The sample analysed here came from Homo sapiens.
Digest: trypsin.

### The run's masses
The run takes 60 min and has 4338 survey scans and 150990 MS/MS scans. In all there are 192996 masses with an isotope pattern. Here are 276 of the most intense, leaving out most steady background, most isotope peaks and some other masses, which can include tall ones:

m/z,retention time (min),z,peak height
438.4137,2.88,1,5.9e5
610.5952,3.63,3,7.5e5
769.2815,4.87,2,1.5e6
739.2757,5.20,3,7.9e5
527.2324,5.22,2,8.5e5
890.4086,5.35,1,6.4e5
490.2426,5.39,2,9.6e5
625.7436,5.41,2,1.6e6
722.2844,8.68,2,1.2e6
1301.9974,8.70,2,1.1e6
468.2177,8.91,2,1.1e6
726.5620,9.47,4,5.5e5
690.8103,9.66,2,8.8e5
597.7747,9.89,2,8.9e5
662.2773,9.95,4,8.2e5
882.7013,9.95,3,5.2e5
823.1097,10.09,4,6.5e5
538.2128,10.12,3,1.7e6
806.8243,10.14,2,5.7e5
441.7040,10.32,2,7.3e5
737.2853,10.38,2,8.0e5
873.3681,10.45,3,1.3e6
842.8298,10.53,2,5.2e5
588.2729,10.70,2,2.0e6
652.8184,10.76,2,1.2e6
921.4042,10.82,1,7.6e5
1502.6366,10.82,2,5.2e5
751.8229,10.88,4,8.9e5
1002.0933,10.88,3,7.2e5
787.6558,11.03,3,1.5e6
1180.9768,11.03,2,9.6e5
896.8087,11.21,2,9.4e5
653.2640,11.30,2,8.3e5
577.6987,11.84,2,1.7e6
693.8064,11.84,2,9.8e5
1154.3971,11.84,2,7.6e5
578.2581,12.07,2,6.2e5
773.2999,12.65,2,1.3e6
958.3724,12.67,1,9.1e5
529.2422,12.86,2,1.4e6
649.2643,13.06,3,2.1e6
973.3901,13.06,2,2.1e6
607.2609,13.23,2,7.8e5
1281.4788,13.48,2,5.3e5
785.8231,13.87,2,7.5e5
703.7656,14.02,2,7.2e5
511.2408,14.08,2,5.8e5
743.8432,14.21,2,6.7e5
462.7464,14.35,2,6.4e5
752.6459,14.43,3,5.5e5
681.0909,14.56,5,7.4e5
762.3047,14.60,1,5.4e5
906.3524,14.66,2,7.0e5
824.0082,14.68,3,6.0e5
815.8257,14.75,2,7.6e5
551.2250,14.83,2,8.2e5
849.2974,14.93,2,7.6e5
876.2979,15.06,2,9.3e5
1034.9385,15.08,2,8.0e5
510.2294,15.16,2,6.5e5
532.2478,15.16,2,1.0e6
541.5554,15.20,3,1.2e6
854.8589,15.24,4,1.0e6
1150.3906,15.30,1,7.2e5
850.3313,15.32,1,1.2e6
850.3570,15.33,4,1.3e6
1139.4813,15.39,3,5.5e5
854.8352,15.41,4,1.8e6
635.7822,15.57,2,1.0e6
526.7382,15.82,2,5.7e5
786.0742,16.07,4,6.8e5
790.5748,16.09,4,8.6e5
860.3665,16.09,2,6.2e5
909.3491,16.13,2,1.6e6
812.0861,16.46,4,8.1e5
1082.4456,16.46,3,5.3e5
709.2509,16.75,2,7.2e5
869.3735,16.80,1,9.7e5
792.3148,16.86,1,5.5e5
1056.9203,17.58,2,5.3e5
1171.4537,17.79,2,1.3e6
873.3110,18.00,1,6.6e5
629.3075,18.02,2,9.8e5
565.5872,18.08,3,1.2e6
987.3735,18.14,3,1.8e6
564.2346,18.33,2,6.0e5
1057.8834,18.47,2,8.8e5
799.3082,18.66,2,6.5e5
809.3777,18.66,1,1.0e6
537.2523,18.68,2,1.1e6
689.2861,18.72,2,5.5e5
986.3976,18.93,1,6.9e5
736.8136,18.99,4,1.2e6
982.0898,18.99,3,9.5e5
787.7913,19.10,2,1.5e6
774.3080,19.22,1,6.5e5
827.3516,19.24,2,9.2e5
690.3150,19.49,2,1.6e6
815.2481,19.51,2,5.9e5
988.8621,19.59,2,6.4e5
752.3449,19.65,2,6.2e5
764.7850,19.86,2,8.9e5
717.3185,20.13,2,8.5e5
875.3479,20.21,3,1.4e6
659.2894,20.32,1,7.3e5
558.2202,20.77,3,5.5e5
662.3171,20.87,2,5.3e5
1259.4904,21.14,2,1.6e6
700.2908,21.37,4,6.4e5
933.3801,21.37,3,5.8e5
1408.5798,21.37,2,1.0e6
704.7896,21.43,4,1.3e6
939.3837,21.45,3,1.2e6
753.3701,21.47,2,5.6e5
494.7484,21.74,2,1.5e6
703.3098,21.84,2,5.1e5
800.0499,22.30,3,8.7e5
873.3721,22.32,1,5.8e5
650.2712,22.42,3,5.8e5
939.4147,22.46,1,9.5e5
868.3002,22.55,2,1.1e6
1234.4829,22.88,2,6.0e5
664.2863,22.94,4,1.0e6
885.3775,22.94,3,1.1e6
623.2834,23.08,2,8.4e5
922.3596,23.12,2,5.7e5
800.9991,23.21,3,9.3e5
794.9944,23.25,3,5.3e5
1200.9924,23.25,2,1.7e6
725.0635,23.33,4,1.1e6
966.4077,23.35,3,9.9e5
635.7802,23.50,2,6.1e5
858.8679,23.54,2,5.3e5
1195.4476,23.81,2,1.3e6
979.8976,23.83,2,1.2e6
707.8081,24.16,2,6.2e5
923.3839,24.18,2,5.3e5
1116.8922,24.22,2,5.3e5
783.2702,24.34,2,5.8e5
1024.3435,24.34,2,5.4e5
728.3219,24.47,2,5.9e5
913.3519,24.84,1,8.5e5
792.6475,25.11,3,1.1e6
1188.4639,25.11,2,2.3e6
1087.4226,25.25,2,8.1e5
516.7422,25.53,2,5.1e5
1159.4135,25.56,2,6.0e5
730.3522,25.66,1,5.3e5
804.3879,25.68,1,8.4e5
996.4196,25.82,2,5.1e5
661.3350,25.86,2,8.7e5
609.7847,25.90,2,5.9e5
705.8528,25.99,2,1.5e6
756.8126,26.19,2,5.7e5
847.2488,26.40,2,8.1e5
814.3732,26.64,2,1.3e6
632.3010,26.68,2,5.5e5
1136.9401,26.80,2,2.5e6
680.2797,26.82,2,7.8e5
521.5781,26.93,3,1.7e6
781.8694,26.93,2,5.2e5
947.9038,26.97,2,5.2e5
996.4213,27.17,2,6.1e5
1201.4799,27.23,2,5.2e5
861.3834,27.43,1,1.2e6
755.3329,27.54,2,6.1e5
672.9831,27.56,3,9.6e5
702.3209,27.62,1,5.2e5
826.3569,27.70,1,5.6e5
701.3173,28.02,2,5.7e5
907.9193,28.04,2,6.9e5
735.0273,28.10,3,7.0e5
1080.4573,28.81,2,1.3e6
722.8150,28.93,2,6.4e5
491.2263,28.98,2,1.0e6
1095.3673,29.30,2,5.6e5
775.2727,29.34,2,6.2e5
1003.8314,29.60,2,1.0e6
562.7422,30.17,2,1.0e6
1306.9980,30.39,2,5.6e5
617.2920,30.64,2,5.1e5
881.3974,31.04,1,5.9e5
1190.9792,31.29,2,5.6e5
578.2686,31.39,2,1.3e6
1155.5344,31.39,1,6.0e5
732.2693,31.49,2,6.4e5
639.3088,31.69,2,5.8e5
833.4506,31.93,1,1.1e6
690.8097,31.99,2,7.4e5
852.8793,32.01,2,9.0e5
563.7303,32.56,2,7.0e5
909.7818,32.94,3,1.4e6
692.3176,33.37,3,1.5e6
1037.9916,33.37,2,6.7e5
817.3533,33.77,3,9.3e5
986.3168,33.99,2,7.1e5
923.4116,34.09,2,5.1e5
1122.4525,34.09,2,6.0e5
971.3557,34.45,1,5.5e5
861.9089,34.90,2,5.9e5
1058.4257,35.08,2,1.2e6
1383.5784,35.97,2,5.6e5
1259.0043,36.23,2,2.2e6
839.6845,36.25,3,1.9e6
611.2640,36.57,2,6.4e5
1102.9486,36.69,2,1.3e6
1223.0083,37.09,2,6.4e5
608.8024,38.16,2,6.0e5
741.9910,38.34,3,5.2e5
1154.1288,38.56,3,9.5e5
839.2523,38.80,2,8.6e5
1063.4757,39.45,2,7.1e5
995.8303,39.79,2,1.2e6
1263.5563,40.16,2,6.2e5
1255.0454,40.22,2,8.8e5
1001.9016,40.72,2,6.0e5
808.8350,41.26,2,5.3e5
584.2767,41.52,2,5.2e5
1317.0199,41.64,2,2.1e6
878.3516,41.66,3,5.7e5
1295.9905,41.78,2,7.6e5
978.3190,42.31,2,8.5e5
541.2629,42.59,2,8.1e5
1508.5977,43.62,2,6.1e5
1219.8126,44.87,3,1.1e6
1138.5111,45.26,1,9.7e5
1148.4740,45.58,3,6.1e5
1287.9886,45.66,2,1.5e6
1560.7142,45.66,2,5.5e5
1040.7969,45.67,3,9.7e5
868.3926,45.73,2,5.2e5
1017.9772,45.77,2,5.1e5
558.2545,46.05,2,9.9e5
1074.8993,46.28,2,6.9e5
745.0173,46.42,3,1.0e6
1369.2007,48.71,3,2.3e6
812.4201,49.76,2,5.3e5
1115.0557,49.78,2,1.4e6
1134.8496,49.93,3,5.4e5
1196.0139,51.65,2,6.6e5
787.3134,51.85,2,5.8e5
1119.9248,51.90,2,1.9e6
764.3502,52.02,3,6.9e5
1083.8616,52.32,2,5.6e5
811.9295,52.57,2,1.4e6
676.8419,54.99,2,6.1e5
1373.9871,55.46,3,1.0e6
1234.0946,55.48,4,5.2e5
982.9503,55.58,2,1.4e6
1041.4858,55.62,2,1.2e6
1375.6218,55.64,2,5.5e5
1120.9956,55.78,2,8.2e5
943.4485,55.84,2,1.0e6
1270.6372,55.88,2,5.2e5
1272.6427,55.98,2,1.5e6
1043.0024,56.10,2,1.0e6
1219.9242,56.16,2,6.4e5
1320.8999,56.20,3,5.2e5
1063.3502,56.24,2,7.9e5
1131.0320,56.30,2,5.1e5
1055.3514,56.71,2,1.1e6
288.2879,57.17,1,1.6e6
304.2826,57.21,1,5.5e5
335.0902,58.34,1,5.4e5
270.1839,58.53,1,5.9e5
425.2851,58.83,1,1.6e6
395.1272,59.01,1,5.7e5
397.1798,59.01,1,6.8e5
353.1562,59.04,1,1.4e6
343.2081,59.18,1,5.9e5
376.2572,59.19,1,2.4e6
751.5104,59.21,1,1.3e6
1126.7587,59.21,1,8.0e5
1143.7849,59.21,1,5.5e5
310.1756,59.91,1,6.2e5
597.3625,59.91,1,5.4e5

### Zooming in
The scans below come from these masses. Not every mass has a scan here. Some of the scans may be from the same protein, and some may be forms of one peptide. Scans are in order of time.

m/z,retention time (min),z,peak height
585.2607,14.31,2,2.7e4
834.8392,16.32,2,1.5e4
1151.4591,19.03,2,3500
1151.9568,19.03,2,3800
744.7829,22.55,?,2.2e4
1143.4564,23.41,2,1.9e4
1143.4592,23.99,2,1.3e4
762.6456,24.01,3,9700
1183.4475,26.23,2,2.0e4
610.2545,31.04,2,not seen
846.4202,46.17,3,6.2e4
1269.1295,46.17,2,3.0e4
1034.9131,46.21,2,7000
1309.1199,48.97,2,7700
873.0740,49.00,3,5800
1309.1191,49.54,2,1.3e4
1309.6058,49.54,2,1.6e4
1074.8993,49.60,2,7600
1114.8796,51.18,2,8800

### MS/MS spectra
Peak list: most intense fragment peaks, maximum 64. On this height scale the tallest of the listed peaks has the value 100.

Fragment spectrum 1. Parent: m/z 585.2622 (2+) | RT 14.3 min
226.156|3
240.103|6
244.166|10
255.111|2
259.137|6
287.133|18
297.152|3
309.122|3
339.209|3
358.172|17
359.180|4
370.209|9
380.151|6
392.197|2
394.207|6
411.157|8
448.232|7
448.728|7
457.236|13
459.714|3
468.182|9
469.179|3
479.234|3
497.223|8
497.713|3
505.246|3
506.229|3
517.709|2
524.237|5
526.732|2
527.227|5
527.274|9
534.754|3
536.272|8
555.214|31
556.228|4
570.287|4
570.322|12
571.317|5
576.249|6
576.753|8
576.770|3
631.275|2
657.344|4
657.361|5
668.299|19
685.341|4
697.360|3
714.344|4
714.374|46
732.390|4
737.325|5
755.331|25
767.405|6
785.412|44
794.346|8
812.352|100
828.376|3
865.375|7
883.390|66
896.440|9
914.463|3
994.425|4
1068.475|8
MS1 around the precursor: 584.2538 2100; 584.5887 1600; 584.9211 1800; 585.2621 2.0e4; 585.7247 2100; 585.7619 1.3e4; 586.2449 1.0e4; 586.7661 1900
Annotation: y2 +PK at 244.166 | y3 +S(ph) at 411.157 | y4 +G at 468.182 | y5 +S at 555.214 | y6 +L at 668.299 | y7 +S at 755.331 | y8 +G at 812.352 | y9 +A at 883.390 | y10(2+) +Q at 506.229 | y11 +G at 1068.475 | b3 +TGQ at 287.133 | b4 +A at 358.172 | y2-18 at 226.156 | y4-98 at 370.209 | y5-98 at 457.236 | y6-98 at 570.322 | y7-98 at 657.361 | y7-18 at 737.325 | y8-98 at 714.374 | y8-18 at 794.346 | y9-98 at 785.412 | y9-18 at 865.375 | y10-17 at 994.425 | y10-18(2+) at 497.223 | y10-17(2+) at 497.713 | b10-98 at 828.376 | a3 at 259.137 | parent-98(2+) at 536.272 | parent-18(2+) at 576.249 | parent-17(2+) at 576.753
Best candidate: TGQAGSLSGS(ph)PK (secure, 99%)
Source protein: MYND-type zinc finger-containing chromatin reader ZMYND8 (ZMYND8, Q9ULU4)

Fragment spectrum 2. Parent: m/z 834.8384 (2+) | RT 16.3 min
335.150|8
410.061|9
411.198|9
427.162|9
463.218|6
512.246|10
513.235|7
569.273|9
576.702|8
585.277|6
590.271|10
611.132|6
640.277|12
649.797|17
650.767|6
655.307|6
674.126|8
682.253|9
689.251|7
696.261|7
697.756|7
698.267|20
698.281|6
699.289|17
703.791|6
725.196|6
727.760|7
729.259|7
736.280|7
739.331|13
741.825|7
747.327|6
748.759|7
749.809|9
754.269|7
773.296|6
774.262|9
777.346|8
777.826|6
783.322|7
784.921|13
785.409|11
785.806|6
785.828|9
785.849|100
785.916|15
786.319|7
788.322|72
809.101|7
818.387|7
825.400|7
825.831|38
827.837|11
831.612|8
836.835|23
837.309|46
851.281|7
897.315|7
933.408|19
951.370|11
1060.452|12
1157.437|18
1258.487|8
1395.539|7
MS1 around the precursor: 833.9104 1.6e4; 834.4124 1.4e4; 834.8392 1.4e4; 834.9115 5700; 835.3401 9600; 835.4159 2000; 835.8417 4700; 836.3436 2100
Annotation: y5 at 590.271 | y7 +VE at 818.387 | y8 +D at 933.408 | y10 +GS(ph) at 1157.437 | y11 +T at 1258.487 | y12 +H at 1395.539 | y12(2+) at 698.281 | b4 at 411.198 | b5 +T at 512.246 | b6 +G at 569.273 | b7 +S(ph) at 736.280 | b8 +D at 851.281 | parent-98(2+) at 785.849 | parent-18(2+) at 825.831
Best candidate: SSVHTGS(ph)DVEQDAEK (secure, 99%)
Source protein: MYND-type zinc finger-containing chromatin reader ZMYND8 (ZMYND8, Q9ULU4)

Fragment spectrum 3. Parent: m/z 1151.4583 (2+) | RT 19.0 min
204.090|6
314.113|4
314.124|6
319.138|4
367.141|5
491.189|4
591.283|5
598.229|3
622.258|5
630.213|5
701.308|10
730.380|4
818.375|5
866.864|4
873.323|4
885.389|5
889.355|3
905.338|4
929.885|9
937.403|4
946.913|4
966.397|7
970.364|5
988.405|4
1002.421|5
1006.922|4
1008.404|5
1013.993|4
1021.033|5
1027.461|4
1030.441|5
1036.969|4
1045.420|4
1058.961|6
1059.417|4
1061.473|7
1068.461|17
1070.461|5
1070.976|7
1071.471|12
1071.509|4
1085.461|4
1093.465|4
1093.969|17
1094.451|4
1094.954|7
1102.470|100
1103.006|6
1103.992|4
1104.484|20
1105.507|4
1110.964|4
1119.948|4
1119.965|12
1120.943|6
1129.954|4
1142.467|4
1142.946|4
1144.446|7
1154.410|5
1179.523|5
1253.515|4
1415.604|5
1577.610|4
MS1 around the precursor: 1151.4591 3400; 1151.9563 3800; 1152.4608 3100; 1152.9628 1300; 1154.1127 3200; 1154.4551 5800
Annotation: y7 at 818.375 | y19(2+) at 1059.417 | y6-18 at 701.308 | y9-98 at 1002.421 | y20-98(2+) at 1058.961 | b3-18 at 314.113 | b9-18 at 889.355 | parent-98(2+) at 1102.470 | parent-18(2+) at 1142.467 | parent-17(2+) at 1142.946
Best candidate: SPM(ox)STNSSVHTGS(ph)DVEQDAEK (outside chance, 30%); else SPM(ox)STNSSVHT(ph)GSDVEQDAEK (outside chance, 10%); else S(ph)PM(ox)STNSSVHTGSDVEQDAEK (outside chance, 5%); else SPM(ox)STNSS(ph)VHTGSDVEQDAEK (outside chance, 5%)
Localization is not certain.
Source protein: MYND-type zinc finger-containing chromatin reader ZMYND8 (ZMYND8, Q9ULU4), if the peptide is right

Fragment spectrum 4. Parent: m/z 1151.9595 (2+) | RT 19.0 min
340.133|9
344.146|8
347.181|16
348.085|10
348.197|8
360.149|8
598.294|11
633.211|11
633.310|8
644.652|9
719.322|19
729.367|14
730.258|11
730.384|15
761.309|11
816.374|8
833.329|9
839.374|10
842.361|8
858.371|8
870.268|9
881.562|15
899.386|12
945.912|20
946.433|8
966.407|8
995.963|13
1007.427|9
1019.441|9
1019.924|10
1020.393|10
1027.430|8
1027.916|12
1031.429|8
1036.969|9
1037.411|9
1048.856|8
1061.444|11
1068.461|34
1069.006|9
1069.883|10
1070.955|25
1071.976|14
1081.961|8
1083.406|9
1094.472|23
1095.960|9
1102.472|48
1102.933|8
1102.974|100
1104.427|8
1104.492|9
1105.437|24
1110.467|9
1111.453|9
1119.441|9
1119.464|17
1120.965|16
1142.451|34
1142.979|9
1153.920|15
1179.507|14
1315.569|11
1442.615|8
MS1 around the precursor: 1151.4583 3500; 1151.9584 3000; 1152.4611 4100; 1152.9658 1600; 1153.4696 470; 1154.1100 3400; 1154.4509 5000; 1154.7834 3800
Annotation: y6 at 719.322 | y12 at 1315.569 | y18(2+) at 945.912 | y19(2+) +M(ox) at 1019.441 | b8-18 at 870.268 | b20-17(2+) at 1069.883 | parent-98(2+) at 1102.472 | parent-64(2+) at 1119.464 | parent-18(2+) at 1142.451 | parent-98(2+)+i at 1102.974
Best candidate: S(ph)PM(ox)STNSSVHTGSDVEQDAEK picked at isotope +1 (uncertain, 50%); else S(ph)PM(ox)STN(deam)SSVHTGSDVEQDAEK (outside chance, 10%)
Either deamidation, or the instrument picked a heavier isotope.
Source protein: MYND-type zinc finger-containing chromatin reader ZMYND8 (ZMYND8, Q9ULU4), if the peptide is right

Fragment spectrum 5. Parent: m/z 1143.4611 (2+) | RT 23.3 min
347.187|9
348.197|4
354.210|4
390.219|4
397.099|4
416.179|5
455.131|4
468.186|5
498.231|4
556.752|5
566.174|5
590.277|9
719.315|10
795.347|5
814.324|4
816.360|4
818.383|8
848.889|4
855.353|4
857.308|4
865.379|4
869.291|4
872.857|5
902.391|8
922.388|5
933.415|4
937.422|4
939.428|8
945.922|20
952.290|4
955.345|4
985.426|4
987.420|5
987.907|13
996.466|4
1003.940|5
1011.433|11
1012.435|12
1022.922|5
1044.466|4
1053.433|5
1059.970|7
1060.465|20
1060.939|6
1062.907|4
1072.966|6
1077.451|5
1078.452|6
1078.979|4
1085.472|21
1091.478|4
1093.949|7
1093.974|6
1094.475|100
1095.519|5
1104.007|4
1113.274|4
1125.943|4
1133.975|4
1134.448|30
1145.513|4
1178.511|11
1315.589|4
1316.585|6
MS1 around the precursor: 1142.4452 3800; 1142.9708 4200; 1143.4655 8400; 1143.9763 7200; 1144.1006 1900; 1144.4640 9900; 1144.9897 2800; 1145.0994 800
Relative to scan 2, the neutral mass is about 617.25 Da heavier. Recurring here: scan 2's y5, y7 and y8.
Annotation: y3 +AEK at 347.187 | y5 +QD at 590.277 | y6 +E at 719.315 | y7 +V at 818.383 | y8 +D at 933.415 | y10 +GS at 1077.451 | y11 +T at 1178.511 | y12 +H at 1315.589 | y17(2+) at 902.391 | y18(2+) +S at 945.922 | y19(2+) +M at 1011.433 | y20(2+) +P at 1059.970 | y18-17(2+) at 937.422 | b5-18 at 566.174 | parent-98(2+) at 1094.475 | parent-18(2+) at 1134.448 | y10+i at 1078.452 | y12+i at 1316.585
Best candidate: S(ph)PMSTNSSVHTGSDVEQDAEK (secure, 99%)
Source protein: MYND-type zinc finger-containing chromatin reader ZMYND8 (ZMYND8, Q9ULU4)

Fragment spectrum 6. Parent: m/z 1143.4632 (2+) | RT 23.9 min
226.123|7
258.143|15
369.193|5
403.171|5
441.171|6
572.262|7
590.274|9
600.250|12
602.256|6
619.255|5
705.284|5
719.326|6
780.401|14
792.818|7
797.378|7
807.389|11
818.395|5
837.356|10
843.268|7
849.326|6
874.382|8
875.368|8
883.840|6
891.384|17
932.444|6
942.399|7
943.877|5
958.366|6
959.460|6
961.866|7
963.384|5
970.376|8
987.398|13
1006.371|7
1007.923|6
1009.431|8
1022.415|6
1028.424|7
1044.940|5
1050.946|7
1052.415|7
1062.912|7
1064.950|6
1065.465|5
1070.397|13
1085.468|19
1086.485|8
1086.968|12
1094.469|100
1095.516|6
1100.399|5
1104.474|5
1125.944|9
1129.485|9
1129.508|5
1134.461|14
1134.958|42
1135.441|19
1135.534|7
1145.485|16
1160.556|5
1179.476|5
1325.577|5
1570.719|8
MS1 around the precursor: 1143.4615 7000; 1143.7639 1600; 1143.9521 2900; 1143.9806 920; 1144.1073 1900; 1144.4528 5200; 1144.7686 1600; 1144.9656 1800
Same precursor as scan 5. A modification may sit on another residue here, which would move the fragments between the two sites. Recurring here: that scan's y5, y6 and y7.
Annotation: y5 at 590.274 | y6 +E at 719.326 | y7 +V at 818.395 | y9 +S(ph)D at 1100.399 | y17(2+) at 942.399 | b4 at 403.171 | b7 +TNS at 705.284 | b9 +SV at 891.384 | b11 +HT at 1129.485 | b18(2+) at 970.376 | b20(2+) +AE at 1070.397 | y2-18 at 258.143 | y5-18 at 572.262 | y15-98 at 1570.719 | y20-98(2+) at 1050.946 | b6-18 at 600.250 | b18-17(2+) at 961.866 | parent-98(2+) at 1094.469 | parent-18(2+) at 1134.461 | parent-17(2+) at 1134.958
Best candidate: SPMSTNSSVHTGS(ph)DVEQDAEK (probable, 90%); else SPMSTNSSVHT(ph)GSDVEQDAEK (outside chance, 5%)
Localization is not certain.
Source protein: MYND-type zinc finger-containing chromatin reader ZMYND8 (ZMYND8, Q9ULU4)

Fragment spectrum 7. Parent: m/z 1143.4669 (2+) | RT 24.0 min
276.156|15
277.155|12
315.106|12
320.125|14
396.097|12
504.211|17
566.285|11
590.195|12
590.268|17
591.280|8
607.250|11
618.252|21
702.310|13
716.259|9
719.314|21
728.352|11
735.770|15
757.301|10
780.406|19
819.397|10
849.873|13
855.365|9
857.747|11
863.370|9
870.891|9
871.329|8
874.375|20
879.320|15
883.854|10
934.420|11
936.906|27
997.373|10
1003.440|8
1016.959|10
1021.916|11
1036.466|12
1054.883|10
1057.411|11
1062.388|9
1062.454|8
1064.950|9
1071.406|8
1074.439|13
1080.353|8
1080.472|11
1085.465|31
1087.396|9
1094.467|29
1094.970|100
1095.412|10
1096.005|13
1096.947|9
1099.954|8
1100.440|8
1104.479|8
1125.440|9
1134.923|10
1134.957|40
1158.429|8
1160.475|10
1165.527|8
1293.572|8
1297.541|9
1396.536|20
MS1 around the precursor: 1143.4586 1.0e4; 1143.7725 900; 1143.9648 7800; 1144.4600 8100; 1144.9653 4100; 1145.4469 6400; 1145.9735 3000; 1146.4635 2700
Annotation: y2 +EK at 276.156 | y5 +QDA at 590.268 | y6 +E at 719.314 | y20(2+) at 1099.954 | b5 at 504.211 | b6 +N at 618.252 | y12-98 at 1297.541 | y18-98(2+) at 936.906 | b9-17 at 874.375 | b19-17(2+) at 997.373 | parent-98(2+) at 1094.467 | parent-17(2+) at 1134.957 | internal MST at 320.125
Best candidate: SPMSTNSSVHTGS(ph)DVEQDAEK (outside chance, 30%); else SPMSTNSSVHT(ph)GSDVEQDAEK (outside chance, 30%); else SPMSTNSS(ph)VHTGSDVEQDAEK (outside chance, 10%); else S(ph)PMSTNSSVHTGSDVEQDAEK (outside chance, 5%)
Localization is not certain.
Source protein: MYND-type zinc finger-containing chromatin reader ZMYND8 (ZMYND8, Q9ULU4), if the peptide is right

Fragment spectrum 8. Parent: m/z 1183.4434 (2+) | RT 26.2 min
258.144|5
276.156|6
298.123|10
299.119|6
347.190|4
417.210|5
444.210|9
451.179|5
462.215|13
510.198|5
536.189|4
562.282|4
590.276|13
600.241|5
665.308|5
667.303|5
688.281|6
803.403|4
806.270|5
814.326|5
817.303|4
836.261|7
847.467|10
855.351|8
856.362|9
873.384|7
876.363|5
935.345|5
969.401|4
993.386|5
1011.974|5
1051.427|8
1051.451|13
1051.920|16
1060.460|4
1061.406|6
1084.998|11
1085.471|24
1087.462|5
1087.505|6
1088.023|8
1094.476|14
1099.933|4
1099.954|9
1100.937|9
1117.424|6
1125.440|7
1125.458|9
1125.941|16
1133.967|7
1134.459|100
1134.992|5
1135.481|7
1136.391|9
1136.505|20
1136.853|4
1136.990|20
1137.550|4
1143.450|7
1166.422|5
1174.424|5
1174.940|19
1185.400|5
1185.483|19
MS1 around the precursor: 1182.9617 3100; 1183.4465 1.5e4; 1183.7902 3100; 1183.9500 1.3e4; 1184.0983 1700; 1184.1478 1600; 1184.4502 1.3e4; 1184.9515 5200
Annotation: y2 +EK at 276.156 | y3 +A at 347.190 | y4 +D at 462.215 | y5 +Q at 590.276 | y19(2+) at 1051.427 | y20(2+) +P at 1099.954 | y2-18 at 258.144 | y4-18 at 444.210 | b3-98 at 298.123 | b6-98 at 600.241 | b9-98 at 873.384 | b20-98(2+) at 1061.406 | parent-98(2+) at 1134.459 | parent-18(2+) at 1174.424 | parent-17(2+) at 1174.940 | y19(2+)+i at 1051.920
Best candidate: S(ph)PMSTNSSVHTGS(ph)DVEQDAEK (uncertain, 45%); else S(ph)PMSTNSSVHT(ph)GSDVEQDAEK (outside chance, 30%); else S(ph)PMSTNSS(ph)VHTGSDVEQDAEK (outside chance, 10%); else S(ph)PMSTNS(ph)SVHTGSDVEQDAEK (outside chance, 5%)
Localization is not certain.
Source protein: MYND-type zinc finger-containing chromatin reader ZMYND8 (ZMYND8, Q9ULU4)

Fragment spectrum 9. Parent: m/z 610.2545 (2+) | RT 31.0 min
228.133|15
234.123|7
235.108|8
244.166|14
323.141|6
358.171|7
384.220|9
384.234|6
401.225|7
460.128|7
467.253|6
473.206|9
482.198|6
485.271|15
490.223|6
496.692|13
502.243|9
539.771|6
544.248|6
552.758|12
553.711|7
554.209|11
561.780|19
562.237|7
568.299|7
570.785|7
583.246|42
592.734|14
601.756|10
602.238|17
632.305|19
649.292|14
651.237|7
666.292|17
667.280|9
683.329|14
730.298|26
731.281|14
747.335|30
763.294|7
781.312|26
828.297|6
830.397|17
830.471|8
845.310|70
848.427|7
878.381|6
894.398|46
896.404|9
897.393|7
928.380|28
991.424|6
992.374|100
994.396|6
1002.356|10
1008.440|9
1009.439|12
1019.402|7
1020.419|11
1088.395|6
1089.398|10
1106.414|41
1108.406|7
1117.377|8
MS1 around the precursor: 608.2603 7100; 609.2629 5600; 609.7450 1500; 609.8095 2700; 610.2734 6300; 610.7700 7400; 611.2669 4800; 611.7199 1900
Annotation: y2 +PK at 244.166 | y4 +AS(ph) at 482.198 | y5 +T at 583.246 | y7 +DM(ox) at 845.310 | y8 +F at 992.374 | y8(2+) at 496.692 | y9 +N at 1106.414 | y9(2+) at 553.711 | b2 +LN at 228.133 | b4 +FD at 490.223 | y4-98 at 384.220 | y5-98 at 485.271 | y6-98 at 632.305 | y7-98 at 747.335 | y7-64 at 781.312 | y8-98 at 894.398 | y8-64 at 928.380 | y9-98 at 1008.440 | y9-18 at 1088.395 | y9-17 at 1089.398 | b3-17 at 358.171 | b4-17 at 473.206 | b8-98 at 878.381
Best candidate: LNFDM(ox)TAS(ph)PK (secure, 99%)
Source protein: MYND-type zinc finger-containing chromatin reader ZMYND8 (ZMYND8, Q9ULU4)

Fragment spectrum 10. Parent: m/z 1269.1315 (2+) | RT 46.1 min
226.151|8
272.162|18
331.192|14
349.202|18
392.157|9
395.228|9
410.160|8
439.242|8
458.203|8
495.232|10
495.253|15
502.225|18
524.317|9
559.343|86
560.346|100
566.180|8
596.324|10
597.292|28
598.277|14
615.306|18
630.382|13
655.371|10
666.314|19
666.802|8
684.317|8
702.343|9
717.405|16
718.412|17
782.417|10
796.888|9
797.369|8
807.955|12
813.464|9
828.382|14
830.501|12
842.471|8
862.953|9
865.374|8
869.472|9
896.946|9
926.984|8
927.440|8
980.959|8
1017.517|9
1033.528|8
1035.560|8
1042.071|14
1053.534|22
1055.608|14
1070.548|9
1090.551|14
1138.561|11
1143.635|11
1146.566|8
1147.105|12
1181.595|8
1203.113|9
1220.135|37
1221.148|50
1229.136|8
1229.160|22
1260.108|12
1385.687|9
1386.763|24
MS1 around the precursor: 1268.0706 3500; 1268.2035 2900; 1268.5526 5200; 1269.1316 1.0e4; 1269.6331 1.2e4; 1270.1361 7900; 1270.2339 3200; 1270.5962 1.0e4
Annotation: y3 +TTK at 349.202 | y5 +PI at 559.343 | y6 +A at 630.382 | y7 +S at 717.405 | y8 +L at 830.501 | y10 +PQ at 1055.608 | y13 +PFS at 1386.763 | y21(2+) at 1090.551 | b6 at 502.225 | b7 +L at 615.306 | b8 +S at 702.343 | y3-18 at 331.192 | y8-17 at 813.464 | y17-98(2+) at 869.472 | y23-17(2+) at 1181.595 | b7-18 at 597.292 | b7-17 at 598.277 | b10-98 at 828.382 | b12-98 at 1053.534 | b20-18(2+) at 980.959 | b24-98(2+) at 1147.105 | parent-98(2+) at 1220.135 | internal LSA at 272.162
Best candidate: TGQAGSLSGS(ph)PKPFSPQLSAPITTK (secure, 98%)
Source protein: MYND-type zinc finger-containing chromatin reader ZMYND8 (ZMYND8, Q9ULU4)

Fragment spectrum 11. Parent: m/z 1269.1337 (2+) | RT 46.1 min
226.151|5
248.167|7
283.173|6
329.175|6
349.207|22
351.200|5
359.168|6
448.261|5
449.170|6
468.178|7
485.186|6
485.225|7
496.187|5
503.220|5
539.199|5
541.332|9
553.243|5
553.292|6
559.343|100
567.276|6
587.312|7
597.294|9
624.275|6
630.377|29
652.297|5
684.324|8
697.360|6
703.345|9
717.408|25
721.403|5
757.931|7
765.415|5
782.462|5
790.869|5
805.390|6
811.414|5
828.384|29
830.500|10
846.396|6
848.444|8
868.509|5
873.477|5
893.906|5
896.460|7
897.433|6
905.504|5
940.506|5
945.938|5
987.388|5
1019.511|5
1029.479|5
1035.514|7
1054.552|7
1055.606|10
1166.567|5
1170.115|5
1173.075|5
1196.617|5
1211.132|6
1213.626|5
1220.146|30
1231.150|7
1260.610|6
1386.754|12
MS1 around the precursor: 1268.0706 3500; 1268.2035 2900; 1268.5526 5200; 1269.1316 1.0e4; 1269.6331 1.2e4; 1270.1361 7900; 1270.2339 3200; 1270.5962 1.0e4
Annotation: y3 +TTK at 349.207 | y5 +PI at 559.343 | y6 +A at 630.377 | y7 +S at 717.408 | y8 +L at 830.500 | y10 +PQ at 1055.606 | y13 +PFS at 1386.754 | y14(2+) +K at 757.931 | y5-18 at 541.332 | b7-18 at 597.294 | b8-18 at 684.324 | b10-98 at 828.384 | b17-98(2+) at 805.390 | b19-17(2+) at 945.938 | b21-18(2+) at 1029.479 | parent-98(2+) at 1220.146 | parent-17(2+) at 1260.610
Best candidate: TGQAGSLSGS(ph)PKPFSPQLSAPITTK (uncertain, 40%); else T(ph)GQAGSLSGSPKPFSPQLSAPITTK (outside chance, 35%); else TGQAGSLS(ph)GSPKPFSPQLSAPITTK (outside chance, 10%); else TGQAGS(ph)LSGSPKPFSPQLSAPITTK (outside chance, 5%)
Localization is not certain.
Source protein: MYND-type zinc finger-containing chromatin reader ZMYND8 (ZMYND8, Q9ULU4)

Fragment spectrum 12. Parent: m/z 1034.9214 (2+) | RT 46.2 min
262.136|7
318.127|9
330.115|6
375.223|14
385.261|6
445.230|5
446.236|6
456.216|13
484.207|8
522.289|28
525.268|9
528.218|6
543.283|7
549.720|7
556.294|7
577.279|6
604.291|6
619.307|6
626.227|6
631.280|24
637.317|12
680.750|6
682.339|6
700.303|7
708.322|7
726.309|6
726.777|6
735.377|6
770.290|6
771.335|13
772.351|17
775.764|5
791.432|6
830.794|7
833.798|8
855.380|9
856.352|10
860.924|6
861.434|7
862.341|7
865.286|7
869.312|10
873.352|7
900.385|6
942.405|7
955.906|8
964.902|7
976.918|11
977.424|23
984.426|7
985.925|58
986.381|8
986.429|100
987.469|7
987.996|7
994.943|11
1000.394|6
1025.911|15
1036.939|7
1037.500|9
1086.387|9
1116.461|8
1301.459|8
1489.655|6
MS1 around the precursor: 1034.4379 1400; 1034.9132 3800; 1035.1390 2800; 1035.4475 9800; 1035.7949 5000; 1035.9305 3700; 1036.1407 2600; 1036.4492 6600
Annotation: y2 +DK at 262.136 | y3 +L at 375.223 | y4 +F at 522.289 | y5 +D at 637.317 | y7 +SM at 855.380 | y8 +E at 984.426 | b5 at 484.207 | b6 +F at 631.280 | b8 +S(ph)A at 869.312 | b12 at 1301.459 | y5-18 at 619.307 | y15-98(2+) at 856.352 | b7-98 at 700.303 | b8-98 at 771.335 | b11-98 at 1116.461 | a5 at 456.216 | parent-98(2+) at 985.925 | parent-18(2+) at 1025.911 | parent-98(2+)+i at 986.429
Best candidate: ATSSHFS(ph)ASEESMDFLDK (probable, 95%)
Source protein: MYND-type zinc finger-containing chromatin reader ZMYND8 (ZMYND8, Q9ULU4)

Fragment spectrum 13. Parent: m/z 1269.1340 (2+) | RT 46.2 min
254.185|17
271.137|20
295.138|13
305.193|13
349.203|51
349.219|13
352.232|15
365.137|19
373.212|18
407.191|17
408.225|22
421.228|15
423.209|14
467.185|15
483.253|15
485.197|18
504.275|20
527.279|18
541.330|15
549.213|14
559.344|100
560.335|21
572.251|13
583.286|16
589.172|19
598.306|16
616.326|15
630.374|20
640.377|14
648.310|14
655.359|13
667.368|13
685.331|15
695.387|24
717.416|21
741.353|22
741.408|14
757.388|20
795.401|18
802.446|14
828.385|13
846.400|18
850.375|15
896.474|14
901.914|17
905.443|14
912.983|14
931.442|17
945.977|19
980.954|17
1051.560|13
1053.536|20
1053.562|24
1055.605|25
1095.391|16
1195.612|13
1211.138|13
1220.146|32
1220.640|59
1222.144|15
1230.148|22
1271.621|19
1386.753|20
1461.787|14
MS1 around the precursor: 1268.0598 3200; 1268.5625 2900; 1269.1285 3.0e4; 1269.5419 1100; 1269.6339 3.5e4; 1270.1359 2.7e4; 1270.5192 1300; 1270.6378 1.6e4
Annotation: y3 +TTK at 349.203 | y5 +PI at 559.344 | y6 +A at 630.374 | y7 +S at 717.416 | y10 +PQL at 1055.605 | y13 +PFS at 1386.753 | y5-18 at 541.330 | y18-98(2+) at 912.983 | b6-17 at 485.197 | b9-18 at 741.353 | b10-98 at 828.385 | b12-98 at 1053.536 | b12-98(2+) at 527.279 | b18-18(2+) at 901.914 | b19-98(2+) at 905.443 | b20-18(2+) at 980.954 | parent-98(2+) at 1220.146 | parent-98(2+)+i at 1220.640
Best candidate: TGQAGSLSGS(ph)PKPFSPQLSAPITTK (uncertain, 45%); else T(ph)GQAGSLSGSPKPFSPQLSAPITTK (outside chance, 30%); else TGQAGSLS(ph)GSPKPFSPQLSAPITTK (outside chance, 10%)
Localization is not certain.
Source protein: MYND-type zinc finger-containing chromatin reader ZMYND8 (ZMYND8, Q9ULU4)

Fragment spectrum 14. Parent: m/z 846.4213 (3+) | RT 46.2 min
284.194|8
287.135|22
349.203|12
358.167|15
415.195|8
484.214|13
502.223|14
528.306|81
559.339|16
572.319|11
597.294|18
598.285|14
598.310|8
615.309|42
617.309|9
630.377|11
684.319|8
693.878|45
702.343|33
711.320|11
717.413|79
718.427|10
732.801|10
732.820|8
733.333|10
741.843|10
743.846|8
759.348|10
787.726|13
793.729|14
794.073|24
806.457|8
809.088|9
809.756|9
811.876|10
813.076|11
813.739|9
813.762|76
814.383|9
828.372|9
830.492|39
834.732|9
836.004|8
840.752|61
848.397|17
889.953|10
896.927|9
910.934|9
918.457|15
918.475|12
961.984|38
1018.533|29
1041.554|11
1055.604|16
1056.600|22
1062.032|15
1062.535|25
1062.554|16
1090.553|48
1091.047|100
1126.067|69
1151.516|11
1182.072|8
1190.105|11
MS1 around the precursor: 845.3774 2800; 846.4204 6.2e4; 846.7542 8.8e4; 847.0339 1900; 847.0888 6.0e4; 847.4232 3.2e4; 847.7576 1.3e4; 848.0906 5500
The same neutral mass as scan 10, at another charge and at about the same time. The peaks in common include scan 10's b8, y3, y5, y6, y7, y8, y10 and y21(2+).
Annotation: y3 +TTK at 349.203 | y5 +PI at 559.339 | y6 +A at 630.377 | y7 +S at 717.413 | y8 +L at 830.492 | y10 +PQ at 1055.604 | y10(2+) at 528.306 | y13(2+) +PFS at 693.878 | y15(2+) +PK at 806.457 | y16(2+) +S(ph) at 889.953 | y17(2+) +G at 918.475 | y18(2+) +S at 961.984 | y19(2+) +L at 1018.533 | y20(2+) +S at 1062.032 | y21(2+) +G at 1090.553 | y22(2+) +A at 1126.067 | y23(2+) +Q at 1190.105 | b3 +TGQ at 287.135 | b4 +A at 358.167 | b5 +G at 415.195 | b6 +S at 502.223 | b7 +L at 615.309 | b8 +S at 702.343 | b9 +G at 759.348 | b12 +S(ph)PK at 1151.516 | b15(2+) +PFS at 741.843 | b18(2+) +PQL at 910.934 | y21-98(2+) at 1041.554 | b6-18 at 484.214 | b7-18 at 597.294 | b7-17 at 598.285 | b8-18 at 684.319 | b10-98 at 828.372 | b15-18(2+) at 732.820 | b15-17(2+) at 733.333 | parent-98(3+) at 813.762 | parent-17(3+) at 840.752 | y20(2+)+i at 1062.535 | y21(2+)+i at 1091.047
Best candidate: TGQAGSLSGS(ph)PKPFSPQLSAPITTK (secure, 98%)
Source protein: MYND-type zinc finger-containing chromatin reader ZMYND8 (ZMYND8, Q9ULU4)

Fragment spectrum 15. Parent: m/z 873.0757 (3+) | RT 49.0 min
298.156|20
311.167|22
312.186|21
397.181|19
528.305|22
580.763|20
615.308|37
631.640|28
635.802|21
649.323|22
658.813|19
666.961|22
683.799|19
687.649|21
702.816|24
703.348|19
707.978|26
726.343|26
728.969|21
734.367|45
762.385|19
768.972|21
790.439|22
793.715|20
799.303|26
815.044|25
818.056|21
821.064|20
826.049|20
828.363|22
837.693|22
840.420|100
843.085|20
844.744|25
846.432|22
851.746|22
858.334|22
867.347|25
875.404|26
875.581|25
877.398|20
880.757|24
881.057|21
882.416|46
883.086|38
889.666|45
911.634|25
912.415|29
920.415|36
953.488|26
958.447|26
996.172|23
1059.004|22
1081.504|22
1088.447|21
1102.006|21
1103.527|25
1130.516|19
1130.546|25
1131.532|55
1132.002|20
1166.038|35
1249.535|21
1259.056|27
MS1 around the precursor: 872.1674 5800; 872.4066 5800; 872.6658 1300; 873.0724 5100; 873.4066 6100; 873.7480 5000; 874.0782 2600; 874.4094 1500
Compared with scan 14, this peptide measures about 79.96 Da heavier. The peaks in common include that scan's b7 and y10(2+). Shifted by that mass, divided by the ion's charge: that scan's y15(2+) to 846.432, y17(2+) to 958.447, y20(2+) to 1102.006, y21(2+) to 1130.546, y22(2+) to 1166.038.
Annotation: y10(2+) at 528.305 | y15(2+) at 846.432 | y17(2+) +GS(ph) at 958.447 | y20(2+) +SLS at 1102.006 | y21(2+) +G at 1130.546 | y22(2+) +A at 1166.038 | b7 at 615.308 | b5-18 at 397.181 | b14-98(2+) at 649.323 | parent-98(3+) at 840.420
Best candidate: TGQAGSLSGS(ph)PKPFS(ph)PQLSAPITTK (uncertain, 60%); else TGQAGSLSGS(ph)PKPFSPQLS(ph)APITTK (outside chance, 15%); else TGQAGSLSGSPKPFS(ph)PQLS(ph)APITTK (outside chance, 5%)
Localization is not certain.
Source protein: MYND-type zinc finger-containing chromatin reader ZMYND8 (ZMYND8, Q9ULU4)

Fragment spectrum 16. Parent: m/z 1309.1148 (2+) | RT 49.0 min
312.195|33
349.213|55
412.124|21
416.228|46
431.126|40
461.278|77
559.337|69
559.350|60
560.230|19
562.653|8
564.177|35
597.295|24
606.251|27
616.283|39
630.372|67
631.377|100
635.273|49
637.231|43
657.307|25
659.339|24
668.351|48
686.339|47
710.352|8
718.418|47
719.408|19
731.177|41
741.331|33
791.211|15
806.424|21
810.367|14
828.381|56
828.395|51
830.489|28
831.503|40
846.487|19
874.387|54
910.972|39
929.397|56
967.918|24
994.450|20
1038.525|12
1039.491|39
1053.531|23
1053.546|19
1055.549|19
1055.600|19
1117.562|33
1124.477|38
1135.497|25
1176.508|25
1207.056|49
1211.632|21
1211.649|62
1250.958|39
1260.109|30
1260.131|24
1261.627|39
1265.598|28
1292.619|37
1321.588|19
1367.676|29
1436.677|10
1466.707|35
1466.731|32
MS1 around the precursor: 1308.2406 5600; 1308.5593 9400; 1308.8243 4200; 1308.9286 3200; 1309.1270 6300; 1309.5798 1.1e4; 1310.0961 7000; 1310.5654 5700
Compared with scan 10, the neutral mass is about 79.97 Da heavier. Recurring here: that scan's y5, y6, y8 and y10. Moved by the same mass: scan 10's y13 to 1466.731.
Annotation: y3 +TTK at 349.213 | y5 +PI at 559.350 | y6 +A at 630.372 | y8 +LS at 830.489 | y10 +PQ at 1055.600 | y13 +PFS(ph) at 1466.731 | b19(2+) at 994.450 | y22-17(2+) at 1117.562 | b6-18 at 564.177 | b7-98 at 597.295 | b10-98 at 828.381 | b12-98 at 1053.531 | b13-17(2+) at 616.283 | parent-98(2+) at 1260.131 | internal PIT at 312.195 | internal PFS(ph) at 412.124
Best candidate: T(ph)GQAGSLSGSPKPFS(ph)PQLSAPITTK (uncertain, 60%); else TGQAGSLSGS(ph)PKPFS(ph)PQLSAPITTK (outside chance, 20%); else TGQAGS(ph)LSGSPKPFS(ph)PQLSAPITTK (outside chance, 5%)
Localization is not certain.
Source protein: MYND-type zinc finger-containing chromatin reader ZMYND8 (ZMYND8, Q9ULU4)

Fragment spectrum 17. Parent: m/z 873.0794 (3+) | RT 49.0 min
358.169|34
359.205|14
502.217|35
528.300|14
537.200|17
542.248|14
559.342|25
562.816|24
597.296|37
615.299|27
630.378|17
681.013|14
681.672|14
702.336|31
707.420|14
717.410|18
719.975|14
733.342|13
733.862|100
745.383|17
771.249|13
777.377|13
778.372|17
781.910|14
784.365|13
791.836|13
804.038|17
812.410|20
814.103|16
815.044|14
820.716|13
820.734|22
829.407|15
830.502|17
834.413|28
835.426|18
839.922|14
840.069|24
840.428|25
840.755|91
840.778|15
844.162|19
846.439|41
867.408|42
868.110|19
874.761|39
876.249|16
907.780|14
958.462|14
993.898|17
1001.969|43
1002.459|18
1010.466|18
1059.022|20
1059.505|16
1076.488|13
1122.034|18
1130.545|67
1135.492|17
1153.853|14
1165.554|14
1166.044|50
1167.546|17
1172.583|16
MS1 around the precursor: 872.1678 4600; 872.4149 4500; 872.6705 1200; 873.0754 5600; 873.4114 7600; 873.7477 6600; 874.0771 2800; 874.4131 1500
Relative to scan 10, the neutral mass is about 79.97 Da heavier. Recurring here: scan 10's b6, b7, b8, y5, y6, y7 and y8. Shifted by that mass, divided by the ion's charge: scan 10's y21(2+) to 1130.545.
Annotation: y5 at 559.342 | y6 +A at 630.378 | y7 +S at 717.410 | y7(2+) at 359.205 | y8 +L at 830.502 | y10(2+) +PQ at 528.300 | y13(2+) +PFS(ph) at 733.862 | y15(2+) +PK at 846.439 | y17(2+) +GS(ph) at 958.462 | y18(2+) +S at 1001.969 | y21(2+) +GSL at 1130.545 | y22(2+) +A at 1166.044 | b4 at 358.169 | b6 +GS at 502.217 | b7 +L at 615.299 | b8 +S at 702.336 | y11-98(2+) at 562.816 | y21-17(2+) at 1122.034 | b7-18 at 597.296 | parent-98(3+) at 840.428 | parent-17(3+) at 867.408
Best candidate: TGQAGSLSGS(ph)PKPFS(ph)PQLSAPITTK (probable, 95%)
Source protein: MYND-type zinc finger-containing chromatin reader ZMYND8 (ZMYND8, Q9ULU4)

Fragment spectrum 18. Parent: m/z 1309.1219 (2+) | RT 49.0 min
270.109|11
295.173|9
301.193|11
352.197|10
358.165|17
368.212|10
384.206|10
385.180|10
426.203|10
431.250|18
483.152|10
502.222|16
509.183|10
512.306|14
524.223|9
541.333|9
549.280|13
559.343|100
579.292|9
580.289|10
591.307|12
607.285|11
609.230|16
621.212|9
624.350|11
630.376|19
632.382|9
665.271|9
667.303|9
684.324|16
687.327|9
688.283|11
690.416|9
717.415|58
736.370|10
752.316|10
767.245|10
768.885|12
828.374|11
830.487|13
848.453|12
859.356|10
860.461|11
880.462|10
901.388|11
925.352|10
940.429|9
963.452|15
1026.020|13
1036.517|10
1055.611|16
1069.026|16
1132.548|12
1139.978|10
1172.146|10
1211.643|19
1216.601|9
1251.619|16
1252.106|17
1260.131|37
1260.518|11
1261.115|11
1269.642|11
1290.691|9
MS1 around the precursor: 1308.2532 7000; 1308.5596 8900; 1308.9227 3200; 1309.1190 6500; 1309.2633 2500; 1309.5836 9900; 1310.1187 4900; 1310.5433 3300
The same neutral mass as scan 17, in a different charge state and at about the same time. Shared peaks include scan 17's b4, b6, y5, y6, y7 and y8.
Annotation: y5 at 559.343 | y6 +A at 630.376 | y7 +S at 717.415 | y8 +L at 830.487 | y10 +PQ at 1055.611 | b4 at 358.165 | b6 +GS at 502.222 | y5-18 at 541.333 | b3-17 at 270.109 | b8-18 at 684.324 | b10-98 at 828.374 | parent-98(2+) at 1260.131
Best candidate: TGQAGSLSGS(ph)PKPFS(ph)PQLSAPITTK (uncertain, 60%); else TGQAGSLS(ph)GSPKPFS(ph)PQLSAPITTK (outside chance, 25%)
Localization is not certain.
Source protein: MYND-type zinc finger-containing chromatin reader ZMYND8 (ZMYND8, Q9ULU4)

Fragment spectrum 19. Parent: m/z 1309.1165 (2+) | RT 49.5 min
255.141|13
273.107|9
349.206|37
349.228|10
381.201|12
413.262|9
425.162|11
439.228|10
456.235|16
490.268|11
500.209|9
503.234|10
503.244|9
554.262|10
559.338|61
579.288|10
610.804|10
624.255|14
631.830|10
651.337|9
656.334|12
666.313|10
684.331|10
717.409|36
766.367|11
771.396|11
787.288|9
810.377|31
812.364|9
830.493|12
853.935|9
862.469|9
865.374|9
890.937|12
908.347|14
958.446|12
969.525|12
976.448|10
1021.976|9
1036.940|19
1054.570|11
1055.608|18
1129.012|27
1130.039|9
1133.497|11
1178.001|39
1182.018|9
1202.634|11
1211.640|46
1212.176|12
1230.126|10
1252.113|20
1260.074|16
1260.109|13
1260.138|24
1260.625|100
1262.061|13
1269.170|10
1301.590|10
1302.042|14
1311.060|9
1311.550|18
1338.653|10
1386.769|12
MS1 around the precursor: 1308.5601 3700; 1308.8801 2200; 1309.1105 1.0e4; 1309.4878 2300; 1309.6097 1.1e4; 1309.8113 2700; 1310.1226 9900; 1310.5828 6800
The same neutral mass as scan 17, at another charge. A modification may sit on another residue here, which would move the fragments between the two sites. Recurring here: that scan's y5, y7 and y8.
Annotation: y3 +TTK at 349.206 | y5 +PI at 559.338 | y7 +SA at 717.409 | y8 +L at 830.493 | y10 +PQ at 1055.608 | y13 +PFS at 1386.769 | y19-98(2+) at 969.525 | b8-98 at 684.331 | b10-98 at 908.347 | b12-98 at 1133.497 | parent-98(2+) at 1260.138
Best candidate: T(ph)GQAGSLSGS(ph)PKPFSPQLSAPITTK (favoured, 70%)
Source protein: MYND-type zinc finger-containing chromatin reader ZMYND8 (ZMYND8, Q9ULU4), if the peptide is right

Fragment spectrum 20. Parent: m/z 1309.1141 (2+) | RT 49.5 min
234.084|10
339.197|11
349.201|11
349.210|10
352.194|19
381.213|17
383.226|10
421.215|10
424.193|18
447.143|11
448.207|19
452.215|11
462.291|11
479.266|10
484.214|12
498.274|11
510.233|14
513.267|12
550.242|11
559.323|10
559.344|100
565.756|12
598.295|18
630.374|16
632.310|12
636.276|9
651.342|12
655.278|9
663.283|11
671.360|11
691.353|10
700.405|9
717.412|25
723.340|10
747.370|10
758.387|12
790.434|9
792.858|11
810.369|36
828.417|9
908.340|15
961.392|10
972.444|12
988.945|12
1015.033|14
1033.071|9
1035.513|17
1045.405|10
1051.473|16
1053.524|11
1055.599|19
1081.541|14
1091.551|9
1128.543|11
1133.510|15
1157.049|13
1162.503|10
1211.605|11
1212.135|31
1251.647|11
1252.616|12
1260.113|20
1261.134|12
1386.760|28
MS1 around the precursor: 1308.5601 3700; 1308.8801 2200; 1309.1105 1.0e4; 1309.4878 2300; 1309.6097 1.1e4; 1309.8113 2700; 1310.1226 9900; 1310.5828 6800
Annotation: y3 +TTK at 349.210 | y4 +I at 462.291 | y5 +P at 559.344 | y6 +A at 630.374 | y7 +S at 717.412 | y10 +PQL at 1055.599 | y13 +PFS at 1386.760 | y21-98(2+) at 1081.541 | y22-18(2+) at 1157.049 | b6-98 at 484.214 | internal APIT at 383.226
Best candidate: TGQAGS(ph)LSGS(ph)PKPFSPQLSAPITTK (outside chance, 30%); else T(ph)GQAGSLSGS(ph)PKPFSPQLSAPITTK (outside chance, 25%); else TGQAGSLS(ph)GS(ph)PKPFSPQLSAPITTK (outside chance, 20%)
Localization is not certain.
Source protein: MYND-type zinc finger-containing chromatin reader ZMYND8 (ZMYND8, Q9ULU4), if the peptide is right

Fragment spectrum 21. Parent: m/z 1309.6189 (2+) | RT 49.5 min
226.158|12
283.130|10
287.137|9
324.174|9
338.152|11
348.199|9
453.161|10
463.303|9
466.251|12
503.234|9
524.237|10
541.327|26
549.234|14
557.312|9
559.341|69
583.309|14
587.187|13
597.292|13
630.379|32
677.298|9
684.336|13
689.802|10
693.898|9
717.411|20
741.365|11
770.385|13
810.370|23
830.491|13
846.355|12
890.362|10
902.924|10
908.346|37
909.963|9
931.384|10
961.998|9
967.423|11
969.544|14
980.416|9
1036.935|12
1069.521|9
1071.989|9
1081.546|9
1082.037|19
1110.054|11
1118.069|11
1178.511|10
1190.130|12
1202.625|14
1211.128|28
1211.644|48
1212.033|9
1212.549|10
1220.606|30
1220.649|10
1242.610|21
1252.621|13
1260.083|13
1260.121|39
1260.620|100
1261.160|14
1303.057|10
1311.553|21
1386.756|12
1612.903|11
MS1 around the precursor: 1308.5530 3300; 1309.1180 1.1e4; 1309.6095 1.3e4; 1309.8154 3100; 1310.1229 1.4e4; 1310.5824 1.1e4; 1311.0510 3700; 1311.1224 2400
Annotation: y5 at 559.341 | y6 +A at 630.379 | y7 +S at 717.411 | y8 +L at 830.491 | y13 at 1386.756 | b3 +TGQ at 287.137 | y5-18 at 541.327 | y17-17(2+) at 909.963 | y21-98(2+) at 1081.546 | b7-18 at 597.292 | b8-98 at 684.336 | b10-98 at 908.346 | parent-98(2+) at 1260.121 | parent-98(2+)+i at 1260.620
Best candidate: TGQAGSLS(ph)GS(ph)PKPFSPQLSAPITTK picked at isotope +1 (uncertain, 40%); else TGQAGS(ph)LSGS(ph)PKPFSPQLSAPITTK picked at isotope +1 (outside chance, 35%); else T(ph)GQAGSLSGS(ph)PKPFSPQLSAPITTK picked at isotope +1 (outside chance, 10%)
Localization is not certain.
Source protein: MYND-type zinc finger-containing chromatin reader ZMYND8 (ZMYND8, Q9ULU4)

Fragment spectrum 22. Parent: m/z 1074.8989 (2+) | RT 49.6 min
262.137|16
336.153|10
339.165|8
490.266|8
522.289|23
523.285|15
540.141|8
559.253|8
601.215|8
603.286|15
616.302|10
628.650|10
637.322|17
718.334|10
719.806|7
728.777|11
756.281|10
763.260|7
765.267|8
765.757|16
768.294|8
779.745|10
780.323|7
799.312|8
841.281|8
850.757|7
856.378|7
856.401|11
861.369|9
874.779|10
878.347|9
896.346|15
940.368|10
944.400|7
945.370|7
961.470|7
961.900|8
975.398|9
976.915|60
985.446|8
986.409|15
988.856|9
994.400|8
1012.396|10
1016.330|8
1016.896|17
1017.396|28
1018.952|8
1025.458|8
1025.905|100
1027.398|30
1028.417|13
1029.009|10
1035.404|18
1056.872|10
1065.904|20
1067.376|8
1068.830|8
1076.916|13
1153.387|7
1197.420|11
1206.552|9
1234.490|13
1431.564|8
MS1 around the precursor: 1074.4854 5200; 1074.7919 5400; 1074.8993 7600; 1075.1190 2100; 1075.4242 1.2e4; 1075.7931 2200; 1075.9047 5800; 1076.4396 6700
Annotation: y2 +DK at 262.137 | y4 +FL at 522.289 | y5 +D at 637.322 | y16(2+) at 988.856 | y15-98(2+) at 896.346 | b10-98 at 1067.376 | b14-98(2+) at 765.267 | parent-98(2+) at 1025.905 | parent-18(2+) at 1065.904
Best candidate: ATSS(ph)HFS(ph)ASEESMDFLDK (outside chance, 30%); else ATSSHFS(ph)AS(ph)EESMDFLDK (outside chance, 20%); else ATSS(ph)HFSAS(ph)EESMDFLDK (outside chance, 10%); else ATSSHFS(ph)ASEES(ph)MDFLDK (outside chance, 5%)
Localization is not certain.
Source protein: MYND-type zinc finger-containing chromatin reader ZMYND8 (ZMYND8, Q9ULU4), if the peptide is right

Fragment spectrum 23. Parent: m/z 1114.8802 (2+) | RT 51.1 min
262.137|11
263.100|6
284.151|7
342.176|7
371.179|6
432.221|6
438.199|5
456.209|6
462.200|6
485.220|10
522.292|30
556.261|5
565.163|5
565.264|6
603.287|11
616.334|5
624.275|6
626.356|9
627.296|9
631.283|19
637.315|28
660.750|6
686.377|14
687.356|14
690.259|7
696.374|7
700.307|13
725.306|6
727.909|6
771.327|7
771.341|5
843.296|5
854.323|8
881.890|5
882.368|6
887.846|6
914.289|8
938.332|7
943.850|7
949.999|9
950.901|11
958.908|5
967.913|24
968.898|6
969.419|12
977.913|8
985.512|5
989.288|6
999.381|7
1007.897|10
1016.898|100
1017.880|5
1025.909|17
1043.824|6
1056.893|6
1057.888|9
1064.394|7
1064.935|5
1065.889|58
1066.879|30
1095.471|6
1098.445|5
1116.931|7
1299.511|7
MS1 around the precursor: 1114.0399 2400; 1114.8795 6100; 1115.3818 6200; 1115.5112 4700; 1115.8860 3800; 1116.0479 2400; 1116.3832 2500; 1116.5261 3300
Against scan 12, the neutral mass is about 159.92 Da heavier. Shared peaks include scan 12's b6, y2, y4 and y5.
Annotation: y2 +DK at 262.137 | y4 +FL at 522.292 | y5 +D at 637.315 | y8 +ES(ph)M at 1064.394 | b6 at 631.283 | y9-98 at 1095.471 | b7-98 at 700.307 | b8-98 at 771.341 | b9-98 at 938.332 | a6 at 603.287 | parent-98(2+) at 1065.889
Best candidate: ATSSHFS(ph)AS(ph)EES(ph)MDFLDK (probable, 90%)
Source protein: MYND-type zinc finger-containing chromatin reader ZMYND8 (ZMYND8, Q9ULU4)

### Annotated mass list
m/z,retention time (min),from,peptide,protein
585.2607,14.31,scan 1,TGQAGSLSGS(ph)PK,ZMYND8
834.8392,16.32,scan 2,SSVHTGS(ph)DVEQDAEK,ZMYND8
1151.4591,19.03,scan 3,SPM(ox)STNSSVHTGS(ph)DVEQDAEK (only a guess),"ZMYND8, if the peptide is right"
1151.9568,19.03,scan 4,S(ph)PM(ox)STNSSVHTGSDVEQDAEK picked at isotope +1 (only a guess),"ZMYND8, if the peptide is right"
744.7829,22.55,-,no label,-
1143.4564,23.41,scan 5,S(ph)PMSTNSSVHTGSDVEQDAEK,ZMYND8
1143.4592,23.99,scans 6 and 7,SPMSTNSSVHTGS(ph)DVEQDAEK (site uncertain),ZMYND8
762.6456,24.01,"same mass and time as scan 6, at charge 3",SPMSTNSSVHTGS(ph)DVEQDAEK (site uncertain),ZMYND8
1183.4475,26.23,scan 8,S(ph)PMSTNSSVHTGS(ph)DVEQDAEK (site uncertain),ZMYND8
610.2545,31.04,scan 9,LNFDM(ox)TAS(ph)PK,ZMYND8
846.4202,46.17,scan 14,TGQAGSLSGS(ph)PKPFSPQLSAPITTK,ZMYND8
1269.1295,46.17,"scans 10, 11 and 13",TGQAGSLSGS(ph)PKPFSPQLSAPITTK,ZMYND8
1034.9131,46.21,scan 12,ATSSHFS(ph)ASEESMDFLDK,ZMYND8
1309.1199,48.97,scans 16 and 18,TGQAGSLSGS(ph)PKPFS(ph)PQLSAPITTK (site uncertain),ZMYND8
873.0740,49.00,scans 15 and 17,TGQAGSLSGS(ph)PKPFS(ph)PQLSAPITTK,ZMYND8
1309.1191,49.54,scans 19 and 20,T(ph)GQAGSLSGS(ph)PKPFSPQLSAPITTK (uncertain),"ZMYND8, if the peptide is right"
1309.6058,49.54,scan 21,TGQAGSLS(ph)GS(ph)PKPFSPQLSAPITTK picked at isotope +1 (site uncertain),ZMYND8
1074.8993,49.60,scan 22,ATSS(ph)HFS(ph)ASEESMDFLDK (only a guess),"ZMYND8, if the peptide is right"
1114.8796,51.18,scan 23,ATSSHFS(ph)AS(ph)EES(ph)MDFLDK,ZMYND8

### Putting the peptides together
- Scans 1, 2, 5, 6, 8, 9, 10, 11, 12, 13, 14, 15, 16, 17, 18, 21 and 23: 6 peptides of MYND-type zinc finger-containing chromatin reader ZMYND8 (ZMYND8, Q9ULU4). These scans cover residues 399-408, 432-452, 454-471 and 481-505 of its 1186 residues. Scans 3, 4, 7, 19, 20 and 22 may belong here too.